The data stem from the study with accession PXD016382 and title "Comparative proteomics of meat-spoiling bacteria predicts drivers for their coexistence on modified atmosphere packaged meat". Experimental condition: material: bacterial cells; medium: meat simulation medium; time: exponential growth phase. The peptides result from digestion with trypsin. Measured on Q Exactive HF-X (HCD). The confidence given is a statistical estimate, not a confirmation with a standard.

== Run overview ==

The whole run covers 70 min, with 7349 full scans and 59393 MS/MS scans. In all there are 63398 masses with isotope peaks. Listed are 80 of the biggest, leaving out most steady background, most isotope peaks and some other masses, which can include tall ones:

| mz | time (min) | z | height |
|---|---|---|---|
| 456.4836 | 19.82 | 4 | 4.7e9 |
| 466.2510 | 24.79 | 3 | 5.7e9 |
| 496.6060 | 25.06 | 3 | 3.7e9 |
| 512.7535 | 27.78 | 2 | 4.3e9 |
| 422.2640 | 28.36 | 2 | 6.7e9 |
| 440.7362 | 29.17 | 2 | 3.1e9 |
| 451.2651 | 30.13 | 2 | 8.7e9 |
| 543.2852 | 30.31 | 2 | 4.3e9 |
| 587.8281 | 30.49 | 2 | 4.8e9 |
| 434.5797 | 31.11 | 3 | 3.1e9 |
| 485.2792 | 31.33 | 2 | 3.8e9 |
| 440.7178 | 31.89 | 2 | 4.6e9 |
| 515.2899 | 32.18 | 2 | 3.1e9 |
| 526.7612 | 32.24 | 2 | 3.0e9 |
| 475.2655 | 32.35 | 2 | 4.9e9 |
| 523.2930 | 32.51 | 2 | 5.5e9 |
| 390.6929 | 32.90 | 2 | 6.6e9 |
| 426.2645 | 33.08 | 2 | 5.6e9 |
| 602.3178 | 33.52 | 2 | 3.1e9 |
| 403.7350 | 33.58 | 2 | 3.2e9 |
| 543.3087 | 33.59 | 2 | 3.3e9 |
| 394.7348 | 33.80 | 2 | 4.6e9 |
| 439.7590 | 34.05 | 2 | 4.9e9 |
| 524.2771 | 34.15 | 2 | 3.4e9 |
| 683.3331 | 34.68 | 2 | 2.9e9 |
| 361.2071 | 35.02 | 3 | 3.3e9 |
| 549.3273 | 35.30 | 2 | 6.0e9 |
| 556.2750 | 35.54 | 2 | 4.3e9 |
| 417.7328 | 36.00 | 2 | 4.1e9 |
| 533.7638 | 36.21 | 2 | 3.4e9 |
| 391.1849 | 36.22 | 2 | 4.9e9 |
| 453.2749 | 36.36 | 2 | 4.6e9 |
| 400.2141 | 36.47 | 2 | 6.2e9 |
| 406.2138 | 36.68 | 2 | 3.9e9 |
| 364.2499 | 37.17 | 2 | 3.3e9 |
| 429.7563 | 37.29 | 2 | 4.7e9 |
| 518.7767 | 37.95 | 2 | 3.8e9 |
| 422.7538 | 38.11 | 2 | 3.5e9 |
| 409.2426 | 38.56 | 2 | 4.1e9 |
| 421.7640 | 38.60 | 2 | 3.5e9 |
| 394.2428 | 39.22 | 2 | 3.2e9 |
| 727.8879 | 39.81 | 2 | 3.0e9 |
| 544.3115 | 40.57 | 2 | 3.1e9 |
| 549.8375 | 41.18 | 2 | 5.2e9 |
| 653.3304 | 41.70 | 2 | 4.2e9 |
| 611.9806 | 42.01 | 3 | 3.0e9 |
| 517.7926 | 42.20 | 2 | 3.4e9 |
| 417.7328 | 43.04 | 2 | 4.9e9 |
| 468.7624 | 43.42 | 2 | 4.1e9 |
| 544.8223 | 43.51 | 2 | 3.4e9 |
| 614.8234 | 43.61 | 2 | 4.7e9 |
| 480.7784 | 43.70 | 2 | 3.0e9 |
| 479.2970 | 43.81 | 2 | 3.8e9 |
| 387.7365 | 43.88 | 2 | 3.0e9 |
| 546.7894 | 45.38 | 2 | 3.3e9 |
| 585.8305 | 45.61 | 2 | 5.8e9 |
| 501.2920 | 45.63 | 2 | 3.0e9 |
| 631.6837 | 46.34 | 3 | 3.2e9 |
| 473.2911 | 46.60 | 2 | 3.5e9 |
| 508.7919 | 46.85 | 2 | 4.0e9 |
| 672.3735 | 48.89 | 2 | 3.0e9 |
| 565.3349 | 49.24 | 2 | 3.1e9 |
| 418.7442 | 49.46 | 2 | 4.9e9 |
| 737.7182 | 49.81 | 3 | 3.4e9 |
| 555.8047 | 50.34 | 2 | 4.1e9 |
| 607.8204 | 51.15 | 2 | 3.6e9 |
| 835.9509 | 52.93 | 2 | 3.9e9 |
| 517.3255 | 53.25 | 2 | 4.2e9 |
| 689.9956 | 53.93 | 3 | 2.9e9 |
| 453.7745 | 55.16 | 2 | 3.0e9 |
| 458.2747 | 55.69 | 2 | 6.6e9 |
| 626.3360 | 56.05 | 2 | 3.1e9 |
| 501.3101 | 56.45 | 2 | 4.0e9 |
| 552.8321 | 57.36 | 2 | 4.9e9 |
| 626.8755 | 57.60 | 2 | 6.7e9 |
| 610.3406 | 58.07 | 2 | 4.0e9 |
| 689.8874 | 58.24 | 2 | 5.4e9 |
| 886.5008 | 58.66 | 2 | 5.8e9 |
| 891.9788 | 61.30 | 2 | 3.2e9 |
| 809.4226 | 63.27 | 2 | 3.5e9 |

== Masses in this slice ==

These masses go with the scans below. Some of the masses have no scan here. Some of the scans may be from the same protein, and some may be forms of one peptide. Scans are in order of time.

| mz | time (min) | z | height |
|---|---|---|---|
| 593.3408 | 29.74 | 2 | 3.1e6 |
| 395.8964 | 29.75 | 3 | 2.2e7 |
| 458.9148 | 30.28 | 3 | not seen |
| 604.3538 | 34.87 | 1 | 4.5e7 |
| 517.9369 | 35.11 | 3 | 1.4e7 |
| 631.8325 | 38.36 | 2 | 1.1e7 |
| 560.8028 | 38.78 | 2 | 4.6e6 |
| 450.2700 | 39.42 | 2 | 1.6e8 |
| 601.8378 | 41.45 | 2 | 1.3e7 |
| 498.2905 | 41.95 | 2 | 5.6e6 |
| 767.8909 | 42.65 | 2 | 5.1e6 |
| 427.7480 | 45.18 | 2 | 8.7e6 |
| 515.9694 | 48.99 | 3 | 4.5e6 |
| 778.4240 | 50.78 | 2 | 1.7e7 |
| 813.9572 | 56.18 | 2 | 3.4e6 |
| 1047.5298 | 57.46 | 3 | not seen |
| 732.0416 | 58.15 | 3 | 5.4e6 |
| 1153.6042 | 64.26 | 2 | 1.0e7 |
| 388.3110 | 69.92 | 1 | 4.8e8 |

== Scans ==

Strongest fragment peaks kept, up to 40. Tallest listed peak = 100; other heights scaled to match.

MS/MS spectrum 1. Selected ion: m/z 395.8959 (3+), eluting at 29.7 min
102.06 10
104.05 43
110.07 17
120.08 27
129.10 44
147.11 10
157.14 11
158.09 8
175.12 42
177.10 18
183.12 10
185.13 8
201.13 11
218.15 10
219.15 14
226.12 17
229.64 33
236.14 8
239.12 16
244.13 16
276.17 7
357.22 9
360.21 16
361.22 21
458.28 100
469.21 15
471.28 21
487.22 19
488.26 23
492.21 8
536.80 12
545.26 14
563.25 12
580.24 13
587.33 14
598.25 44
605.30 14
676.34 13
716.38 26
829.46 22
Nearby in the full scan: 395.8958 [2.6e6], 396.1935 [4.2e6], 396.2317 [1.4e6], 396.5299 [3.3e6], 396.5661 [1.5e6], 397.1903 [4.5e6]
Likeliest peptide: IDKIEVQNAR, probability 0.99
From: Deoxyribose-specific ABC transporter, ATP-binding protein (C122C_1065, A0ABP2BAH5)
Identified fragments:
102.06	imm. E
158.09	y1-NH3
175.12	y1
201.13	a2
357.22	b3
360.21	y3
488.26	y4
536.80	y9 2+
587.33	y5
716.38	y6
829.46	y7
Probably mixed in: HTTEEMPSVR (3+), giving b2 239.12, y3 361.22, y4 458.28, b4 469.21, b5 598.25

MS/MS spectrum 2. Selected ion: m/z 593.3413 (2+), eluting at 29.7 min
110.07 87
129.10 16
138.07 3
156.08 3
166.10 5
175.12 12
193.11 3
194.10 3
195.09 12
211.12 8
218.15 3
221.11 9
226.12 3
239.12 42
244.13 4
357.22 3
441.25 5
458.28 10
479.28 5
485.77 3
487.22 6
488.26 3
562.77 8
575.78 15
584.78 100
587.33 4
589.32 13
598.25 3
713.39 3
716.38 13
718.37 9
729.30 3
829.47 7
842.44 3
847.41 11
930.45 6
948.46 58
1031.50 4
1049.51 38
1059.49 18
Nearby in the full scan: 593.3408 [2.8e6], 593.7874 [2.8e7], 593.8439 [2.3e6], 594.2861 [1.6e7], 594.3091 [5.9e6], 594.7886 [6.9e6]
The same neutral mass as scan 1, at another charge and at about the same time. Shared peaks include scan 1's b3, y1, y4, y5, y6 and y7.
Likeliest peptide: IDKIEVQNAR, probability 0.90
From: Deoxyribose-specific ABC transporter, ATP-binding protein (C122C_1065, A0ABP2BAH5)
Identified fragments:
175.12	y1
357.22	b3
479.28	y8 2+
488.26	y4
587.33	y5
716.38	y6
829.47	y7
Probably mixed in: HTTEEMPSVR (2+), giving b2 239.12, y4 458.28, y5 589.32, y6 718.37, b6 729.30, y7 847.41, y8 948.46, y9 1049.51

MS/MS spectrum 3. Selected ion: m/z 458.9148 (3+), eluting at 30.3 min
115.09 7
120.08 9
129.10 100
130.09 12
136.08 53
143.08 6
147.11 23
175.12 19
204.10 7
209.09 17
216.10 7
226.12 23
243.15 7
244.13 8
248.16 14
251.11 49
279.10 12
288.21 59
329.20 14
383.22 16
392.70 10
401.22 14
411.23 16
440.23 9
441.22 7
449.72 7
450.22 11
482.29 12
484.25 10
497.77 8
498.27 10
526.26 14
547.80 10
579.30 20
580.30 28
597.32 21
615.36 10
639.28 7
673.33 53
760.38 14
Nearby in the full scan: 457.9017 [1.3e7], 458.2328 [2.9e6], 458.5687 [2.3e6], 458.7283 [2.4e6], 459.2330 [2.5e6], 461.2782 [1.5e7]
Likeliest peptide: KNSATIYDVAHR, probability 0.99
From: Catabolite control protein A (ccpA, A0A9Q3SUY3)
Identified fragments:
136.08	imm. Y
175.12	y1
226.12	b2-NH3
243.15	b2
383.22	y3
401.22	b4
482.29	y4
484.25	b5-H2O
580.30	y5-NH3
597.32	y5
615.36	b6
760.38	y6

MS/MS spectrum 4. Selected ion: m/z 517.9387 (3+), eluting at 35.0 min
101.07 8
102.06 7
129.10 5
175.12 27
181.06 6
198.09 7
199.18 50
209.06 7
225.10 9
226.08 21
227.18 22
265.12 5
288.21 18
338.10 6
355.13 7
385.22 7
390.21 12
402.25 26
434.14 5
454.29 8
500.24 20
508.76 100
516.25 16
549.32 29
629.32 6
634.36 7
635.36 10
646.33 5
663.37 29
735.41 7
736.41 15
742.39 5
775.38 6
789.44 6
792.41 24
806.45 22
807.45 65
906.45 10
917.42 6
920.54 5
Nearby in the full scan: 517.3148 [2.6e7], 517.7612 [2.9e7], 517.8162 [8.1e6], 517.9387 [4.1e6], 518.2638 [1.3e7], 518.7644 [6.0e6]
Likeliest peptide: QITETGVGHIPEDR, probability 0.60
From: Deoxyribose-specific ABC transporter, ATP-binding protein (C122C_1065, A0ABP2BAH5), if the peptide is right
Identified fragments:
101.07	a1
102.06	imm. E
175.12	y1
516.25	y4
629.32	y5

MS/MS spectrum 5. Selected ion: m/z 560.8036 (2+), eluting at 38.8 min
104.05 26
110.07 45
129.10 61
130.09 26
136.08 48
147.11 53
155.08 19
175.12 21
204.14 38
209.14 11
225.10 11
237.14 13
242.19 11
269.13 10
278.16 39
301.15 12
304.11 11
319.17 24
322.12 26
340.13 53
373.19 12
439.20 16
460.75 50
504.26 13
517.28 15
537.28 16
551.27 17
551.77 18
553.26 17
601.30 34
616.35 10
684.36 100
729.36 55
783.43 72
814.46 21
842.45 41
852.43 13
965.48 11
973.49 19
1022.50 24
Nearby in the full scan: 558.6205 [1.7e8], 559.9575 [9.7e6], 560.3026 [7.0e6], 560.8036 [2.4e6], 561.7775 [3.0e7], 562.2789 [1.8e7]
Likeliest peptide: RTDLDQIMK as its M+1 isotope, probability 0.99
From: Acyltransferase 3 domain-containing protein (C122C_1968, A0ABM9UZ82)
Identified fragments:
104.05	imm. M
129.10	y1-H2O
130.09	y1-NH3
147.11	y1
278.16	y2
301.15	b5 2+
373.19	b3
601.30	b5
729.36	b6
814.46	a7
842.45	b7
973.49	b8

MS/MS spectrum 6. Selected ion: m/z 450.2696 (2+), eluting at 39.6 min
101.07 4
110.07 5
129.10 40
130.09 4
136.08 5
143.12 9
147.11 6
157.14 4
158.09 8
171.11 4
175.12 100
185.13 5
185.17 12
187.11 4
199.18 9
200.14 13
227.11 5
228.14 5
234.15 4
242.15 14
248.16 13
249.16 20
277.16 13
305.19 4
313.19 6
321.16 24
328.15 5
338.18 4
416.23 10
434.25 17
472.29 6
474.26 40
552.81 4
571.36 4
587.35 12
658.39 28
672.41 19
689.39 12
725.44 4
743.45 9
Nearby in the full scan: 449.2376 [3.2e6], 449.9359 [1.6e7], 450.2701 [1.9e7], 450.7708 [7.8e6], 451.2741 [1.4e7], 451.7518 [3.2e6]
Likeliest peptide: AGIALPETK, probability 0.99
From: Acyltransferase 3 domain-containing protein (C122C_1968, A0ABM9UZ82)
Identified fragments:
101.07	a2
129.10	y1-H2O
130.09	y1-NH3
147.11	y1
242.15	b3
248.16	y2
313.19	b4
328.15	internal PET
474.26	y4
587.35	y5
658.39	y6

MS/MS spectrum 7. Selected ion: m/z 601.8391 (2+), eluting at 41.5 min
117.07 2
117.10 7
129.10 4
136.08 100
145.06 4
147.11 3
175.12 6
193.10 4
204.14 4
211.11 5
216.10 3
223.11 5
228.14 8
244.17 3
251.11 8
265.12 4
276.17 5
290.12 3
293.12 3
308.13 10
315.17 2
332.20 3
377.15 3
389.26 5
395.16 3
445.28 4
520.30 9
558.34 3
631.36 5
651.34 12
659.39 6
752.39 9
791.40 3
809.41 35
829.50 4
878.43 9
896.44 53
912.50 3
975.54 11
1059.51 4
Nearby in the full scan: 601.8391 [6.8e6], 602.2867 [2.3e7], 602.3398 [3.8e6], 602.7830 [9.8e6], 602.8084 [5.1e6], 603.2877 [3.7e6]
Likeliest peptide: VQSGTVWLQGK, probability 0.90
From: Deoxyribose-specific ABC transporter, ATP-binding protein (C122C_1065, A0ABP2BAH5)
Identified fragments:
129.10	y1-H2O
147.11	y1
204.14	y2
211.11	b2-NH3
228.14	b2
315.17	b3
332.20	y3
445.28	y4
631.36	y5
975.54	y9

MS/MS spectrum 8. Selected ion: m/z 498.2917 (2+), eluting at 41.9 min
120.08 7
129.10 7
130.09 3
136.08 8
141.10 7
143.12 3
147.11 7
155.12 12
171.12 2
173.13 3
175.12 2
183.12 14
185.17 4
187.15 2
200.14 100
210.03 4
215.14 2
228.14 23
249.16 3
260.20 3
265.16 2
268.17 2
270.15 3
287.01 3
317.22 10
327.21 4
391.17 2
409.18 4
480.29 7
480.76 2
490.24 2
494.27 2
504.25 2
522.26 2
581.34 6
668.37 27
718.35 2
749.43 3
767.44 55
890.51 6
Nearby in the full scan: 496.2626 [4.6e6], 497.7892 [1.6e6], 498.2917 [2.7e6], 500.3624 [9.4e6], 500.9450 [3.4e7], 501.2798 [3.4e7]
Likeliest peptide: NIVSTYGLK as its M+1 isotope, probability 0.99
From: Acyltransferase 3 domain-containing protein (C122C_1968, A0ABM9UZ82)
Identified fragments:
129.10	y1-H2O
130.09	y1-NH3
136.08	imm. Y
143.12	internal GL-CO
147.11	y1
171.12	internal GL
200.14	a2
228.14	b2
260.20	y2
317.22	y3
327.21	b3
409.18	internal STYG
480.29	y4
581.34	y5
668.37	y6
718.35	b7-NH3
749.43	y7-H2O
767.44	y7

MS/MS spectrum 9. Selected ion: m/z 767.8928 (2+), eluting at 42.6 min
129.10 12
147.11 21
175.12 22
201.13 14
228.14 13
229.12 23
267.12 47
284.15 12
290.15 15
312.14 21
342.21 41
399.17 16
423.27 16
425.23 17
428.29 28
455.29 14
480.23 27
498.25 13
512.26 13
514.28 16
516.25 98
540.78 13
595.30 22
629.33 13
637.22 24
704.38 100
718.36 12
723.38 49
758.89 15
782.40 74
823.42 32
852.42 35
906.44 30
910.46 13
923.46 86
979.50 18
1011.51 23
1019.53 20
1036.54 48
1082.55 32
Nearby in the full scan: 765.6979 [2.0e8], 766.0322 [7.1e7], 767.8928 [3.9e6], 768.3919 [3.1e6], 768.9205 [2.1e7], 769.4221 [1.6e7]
Likeliest peptide: [Gln->pyro-Glu]-QITETGVGHIPEDR, probability 0.90
From: Deoxyribose-specific ABC transporter, ATP-binding protein (C122C_1065, A0ABP2BAH5)
Identified fragments:
175.12	y1
290.15	y2
516.25	y4
540.78	y10 2+
629.33	y5
758.89	precursor-H2O 2+
823.42	y7
906.44	b9
1019.53	b10

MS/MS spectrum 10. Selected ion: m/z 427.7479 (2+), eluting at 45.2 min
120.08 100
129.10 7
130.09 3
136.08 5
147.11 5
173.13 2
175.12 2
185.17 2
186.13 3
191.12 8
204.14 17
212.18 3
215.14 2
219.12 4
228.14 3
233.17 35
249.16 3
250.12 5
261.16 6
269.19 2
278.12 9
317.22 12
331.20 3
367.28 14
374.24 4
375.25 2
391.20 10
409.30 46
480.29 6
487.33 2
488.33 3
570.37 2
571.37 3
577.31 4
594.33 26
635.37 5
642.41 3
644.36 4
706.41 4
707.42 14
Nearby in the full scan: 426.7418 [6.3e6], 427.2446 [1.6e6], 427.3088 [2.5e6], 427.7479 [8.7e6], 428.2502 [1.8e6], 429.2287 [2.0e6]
Likeliest peptide: FLNYLGK, probability 0.99
From: Acyltransferase 3 domain-containing protein (C122C_1968, A0ABM9UZ82)
Identified fragments:
120.08	imm. F
129.10	y1-H2O
130.09	y1-NH3
136.08	imm. Y
147.11	y1
186.13	y2-H2O
204.14	y2
228.14	internal LN
233.17	a2
250.12	internal NY-CO
261.16	b2
278.12	internal NY
317.22	y3
391.20	internal LNY
480.29	y4
577.31	y5-NH3
594.33	y5
707.42	y6

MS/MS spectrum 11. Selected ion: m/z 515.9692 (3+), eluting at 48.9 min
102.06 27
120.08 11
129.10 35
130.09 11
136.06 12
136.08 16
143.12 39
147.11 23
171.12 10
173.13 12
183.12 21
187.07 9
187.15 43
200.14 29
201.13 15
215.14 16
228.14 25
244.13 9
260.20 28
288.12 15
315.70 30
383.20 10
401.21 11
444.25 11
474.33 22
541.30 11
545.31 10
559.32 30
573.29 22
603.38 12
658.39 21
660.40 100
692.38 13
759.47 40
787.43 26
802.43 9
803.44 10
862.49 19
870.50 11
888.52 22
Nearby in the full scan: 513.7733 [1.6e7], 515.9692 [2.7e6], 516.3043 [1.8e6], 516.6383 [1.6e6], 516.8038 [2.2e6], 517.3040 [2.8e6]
Likeliest peptide: TLKDTVEVGETILK, probability 0.99
From: Deoxyribose-specific ABC transporter, ATP-binding protein (C122C_1065, A0ABP2BAH5)
Identified fragments:
102.06	imm. E
129.10	y1-H2O
130.09	y1-NH3
147.11	y1
173.13	internal TV-CO
183.12	internal TV-H2O
187.07	internal GE
187.15	y3 2+
201.13	internal TV
215.14	b2
244.13	internal KD
260.20	y2
288.12	internal GET
401.21	internal GETI
444.25	internal KDTV
474.33	y4
541.30	b5-H2O
559.32	b5
603.38	y5
658.39	b6
660.40	y6
759.47	y7
787.43	b7
870.50	y8-H2O
888.52	y8

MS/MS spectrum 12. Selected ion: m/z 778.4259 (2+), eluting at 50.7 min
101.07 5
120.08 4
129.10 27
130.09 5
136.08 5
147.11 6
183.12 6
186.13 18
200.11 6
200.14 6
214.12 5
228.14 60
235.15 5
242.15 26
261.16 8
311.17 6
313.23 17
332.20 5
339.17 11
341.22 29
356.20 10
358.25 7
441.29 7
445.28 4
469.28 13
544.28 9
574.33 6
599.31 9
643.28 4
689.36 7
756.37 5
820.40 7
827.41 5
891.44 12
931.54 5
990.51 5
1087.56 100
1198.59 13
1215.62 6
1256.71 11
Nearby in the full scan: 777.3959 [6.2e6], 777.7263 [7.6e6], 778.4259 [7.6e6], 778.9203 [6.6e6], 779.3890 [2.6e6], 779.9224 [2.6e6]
Likeliest peptide: AGVLQPVAMDELANK, probability 0.90
From: Deoxyribose-specific ABC transporter, ATP-binding protein (C122C_1065, A0ABP2BAH5)
Identified fragments:
101.07	a2
129.10	y1-H2O
130.09	y1-NH3
147.11	y1
200.14	a3
228.14	b3
242.15	internal LQ
261.16	y2
313.23	a4
332.20	y3
341.22	b4
441.29	a5
445.28	y4
469.28	b5
544.28	y10 2+
574.33	y5
599.31	y11-H2O 2+
643.28	internal PVAMDE
689.36	y6
820.40	y7
891.44	y8
990.51	y9
1087.56	y10
1198.59	y11-NH3
1215.62	y11

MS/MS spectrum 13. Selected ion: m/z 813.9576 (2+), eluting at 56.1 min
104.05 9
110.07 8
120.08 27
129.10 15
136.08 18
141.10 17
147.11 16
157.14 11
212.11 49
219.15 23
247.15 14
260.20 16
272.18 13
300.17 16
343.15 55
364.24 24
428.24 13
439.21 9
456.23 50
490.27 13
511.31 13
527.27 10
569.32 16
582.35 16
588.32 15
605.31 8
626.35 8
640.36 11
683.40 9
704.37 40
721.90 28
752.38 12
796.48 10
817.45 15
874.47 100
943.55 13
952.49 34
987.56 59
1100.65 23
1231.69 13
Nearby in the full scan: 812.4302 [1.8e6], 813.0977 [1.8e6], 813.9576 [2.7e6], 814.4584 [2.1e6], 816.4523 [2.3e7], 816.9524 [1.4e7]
Likeliest peptide: LAPNMLIGLGTNGDIK, probability 0.99
From: Acyltransferase 3 domain-containing protein (C122C_1968, A0ABM9UZ82)
Identified fragments:
104.05	imm. M
129.10	y1-H2O
147.11	y1
157.14	a2
260.20	y2
343.15	internal PNM
456.23	internal PNML
527.27	b5
569.32	internal PNMLI
640.36	b6
704.37	y7
721.90	y14 2+
817.45	y8
874.47	y9
987.56	y10
1100.65	y11
1231.69	y12

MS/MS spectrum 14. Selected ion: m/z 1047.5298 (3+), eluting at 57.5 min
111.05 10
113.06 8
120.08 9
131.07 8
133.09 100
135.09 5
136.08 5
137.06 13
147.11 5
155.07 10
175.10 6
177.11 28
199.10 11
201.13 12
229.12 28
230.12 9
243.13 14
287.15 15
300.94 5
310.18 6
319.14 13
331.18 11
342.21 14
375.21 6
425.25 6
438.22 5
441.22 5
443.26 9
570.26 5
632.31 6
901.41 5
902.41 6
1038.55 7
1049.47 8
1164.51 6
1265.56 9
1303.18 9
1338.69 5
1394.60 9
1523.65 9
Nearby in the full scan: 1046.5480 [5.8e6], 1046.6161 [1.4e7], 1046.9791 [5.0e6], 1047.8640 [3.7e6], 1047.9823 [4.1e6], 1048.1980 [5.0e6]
Likeliest peptide: FGNFAANDDINLQVQQGEIHALLGENGAGK, probability 0.60
From: Deoxyribose-specific ABC transporter, ATP-binding protein (C122C_1065, A0ABP2BAH5), if the peptide is right
Identified fragments:
120.08	imm. F
147.11	y1
319.14	b3
632.31	y7
1038.55	y20 2+

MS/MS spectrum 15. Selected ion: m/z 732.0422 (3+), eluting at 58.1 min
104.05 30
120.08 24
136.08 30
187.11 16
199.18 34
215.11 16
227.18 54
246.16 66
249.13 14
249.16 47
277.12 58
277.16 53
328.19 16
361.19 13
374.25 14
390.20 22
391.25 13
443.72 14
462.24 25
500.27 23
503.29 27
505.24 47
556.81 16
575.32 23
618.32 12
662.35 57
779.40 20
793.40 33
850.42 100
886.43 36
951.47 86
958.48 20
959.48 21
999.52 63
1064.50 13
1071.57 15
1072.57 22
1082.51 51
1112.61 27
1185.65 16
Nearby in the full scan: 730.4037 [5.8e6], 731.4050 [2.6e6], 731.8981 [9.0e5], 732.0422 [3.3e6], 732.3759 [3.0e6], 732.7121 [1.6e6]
Likeliest peptide: DTNKQELGLLMTGMSLTDAR, probability 0.99
From: Deoxyribose-specific ABC transporter, ATP-binding protein (C122C_1065, A0ABP2BAH5)
Identified fragments:
104.05	imm. M
199.18	internal LL-CO
227.18	internal LL
246.16	y2
361.19	y3
443.72	b8 2+
462.24	y4
500.27	b9 2+
556.81	b10 2+
575.32	y5
662.35	y6
793.40	y7
850.42	y8
886.43	b8
951.47	y9
999.52	b9
1064.50	y10-H2O
1082.51	y10
1112.61	b10

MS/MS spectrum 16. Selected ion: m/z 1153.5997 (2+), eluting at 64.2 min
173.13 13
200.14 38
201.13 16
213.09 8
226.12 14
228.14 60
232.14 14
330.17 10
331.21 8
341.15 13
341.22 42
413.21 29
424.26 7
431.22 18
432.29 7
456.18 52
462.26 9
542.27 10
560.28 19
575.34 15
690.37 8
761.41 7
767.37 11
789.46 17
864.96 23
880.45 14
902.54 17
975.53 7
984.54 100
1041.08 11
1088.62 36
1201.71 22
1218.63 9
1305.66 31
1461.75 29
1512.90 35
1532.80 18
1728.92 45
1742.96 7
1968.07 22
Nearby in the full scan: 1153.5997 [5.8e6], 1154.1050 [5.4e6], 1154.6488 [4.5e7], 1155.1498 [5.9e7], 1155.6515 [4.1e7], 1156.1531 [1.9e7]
Likeliest peptide: SIETFPVAGVSSQELADLMVGR, probability 0.99
From: Deoxyribose-specific ABC transporter, ATP-binding protein (C122C_1065, A0ABP2BAH5)
Identified fragments:
173.13	a2
201.13	b2
228.14	internal VAG
232.14	y2
330.17	b3
331.21	y3
413.21	b4-H2O
424.26	internal PVAGV
431.22	b4
462.26	y4
560.28	b5-H2O
575.34	y5
690.37	y6
761.41	y7
864.96	y17 2+
1218.63	y11
1305.66	y12
1461.75	y14
1532.80	y15
1728.92	y17

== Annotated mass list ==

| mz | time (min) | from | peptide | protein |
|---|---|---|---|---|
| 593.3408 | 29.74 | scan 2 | IDKIEVQNAR | Deoxyribose-specific ABC transporter, ATP-binding protein (A0ABP2BAH5) |
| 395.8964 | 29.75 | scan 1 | IDKIEVQNAR | Deoxyribose-specific ABC transporter, ATP-binding protein (A0ABP2BAH5) |
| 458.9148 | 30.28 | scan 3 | KNSATIYDVAHR | ccpA |
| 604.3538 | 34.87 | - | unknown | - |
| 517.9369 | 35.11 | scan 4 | QITETGVGHIPEDR (uncertain) | Deoxyribose-specific ABC transporter, ATP-binding protein (A0ABP2BAH5), if the peptide is right |
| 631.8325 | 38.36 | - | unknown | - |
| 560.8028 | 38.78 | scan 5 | RTDLDQIMK as its M+1 isotope | Acyltransferase 3 domain-containing protein (A0ABM9UZ82) |
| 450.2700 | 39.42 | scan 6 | AGIALPETK | Acyltransferase 3 domain-containing protein (A0ABM9UZ82) |
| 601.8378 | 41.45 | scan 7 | VQSGTVWLQGK | Deoxyribose-specific ABC transporter, ATP-binding protein (A0ABP2BAH5) |
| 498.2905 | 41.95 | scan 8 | NIVSTYGLK as its M+1 isotope | Acyltransferase 3 domain-containing protein (A0ABM9UZ82) |
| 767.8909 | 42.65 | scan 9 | [Gln->pyro-Glu]-QITETGVGHIPEDR | Deoxyribose-specific ABC transporter, ATP-binding protein (A0ABP2BAH5) |
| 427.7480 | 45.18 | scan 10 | FLNYLGK | Acyltransferase 3 domain-containing protein (A0ABM9UZ82) |
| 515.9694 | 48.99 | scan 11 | TLKDTVEVGETILK | Deoxyribose-specific ABC transporter, ATP-binding protein (A0ABP2BAH5) |
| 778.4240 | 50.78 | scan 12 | AGVLQPVAMDELANK | Deoxyribose-specific ABC transporter, ATP-binding protein (A0ABP2BAH5) |
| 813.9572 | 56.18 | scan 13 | LAPNMLIGLGTNGDIK | Acyltransferase 3 domain-containing protein (A0ABM9UZ82) |
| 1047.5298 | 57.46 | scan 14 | FGNFAANDDINLQVQQGEIHALLGENGAGK (uncertain) | Deoxyribose-specific ABC transporter, ATP-binding protein (A0ABP2BAH5), if the peptide is right |
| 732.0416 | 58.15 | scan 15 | DTNKQELGLLMTGMSLTDAR | Deoxyribose-specific ABC transporter, ATP-binding protein (A0ABP2BAH5) |
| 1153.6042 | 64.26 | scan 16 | SIETFPVAGVSSQELADLMVGR | Deoxyribose-specific ABC transporter, ATP-binding protein (A0ABP2BAH5) |
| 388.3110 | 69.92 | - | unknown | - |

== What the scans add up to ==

- Scans 1, 2, 7, 9, 11, 12, 15 and 16: 7 peptides of Deoxyribose-specific ABC transporter, ATP-binding protein (C122C_1065, A0ABP2BAH5). These scans cover residues 221-242, 248-271, 312-322, 331-344, 372-386 and 490-509 of its 518 residues. Scans 4 and 14 may belong here too.
- Scans 5, 6, 8, 10 and 13: 5 peptides of Acyltransferase 3 domain-containing protein (C122C_1968, A0ABM9UZ82). These scans cover residues 292-298, 393-401, 443-451 and 511-535 of its 619 residues.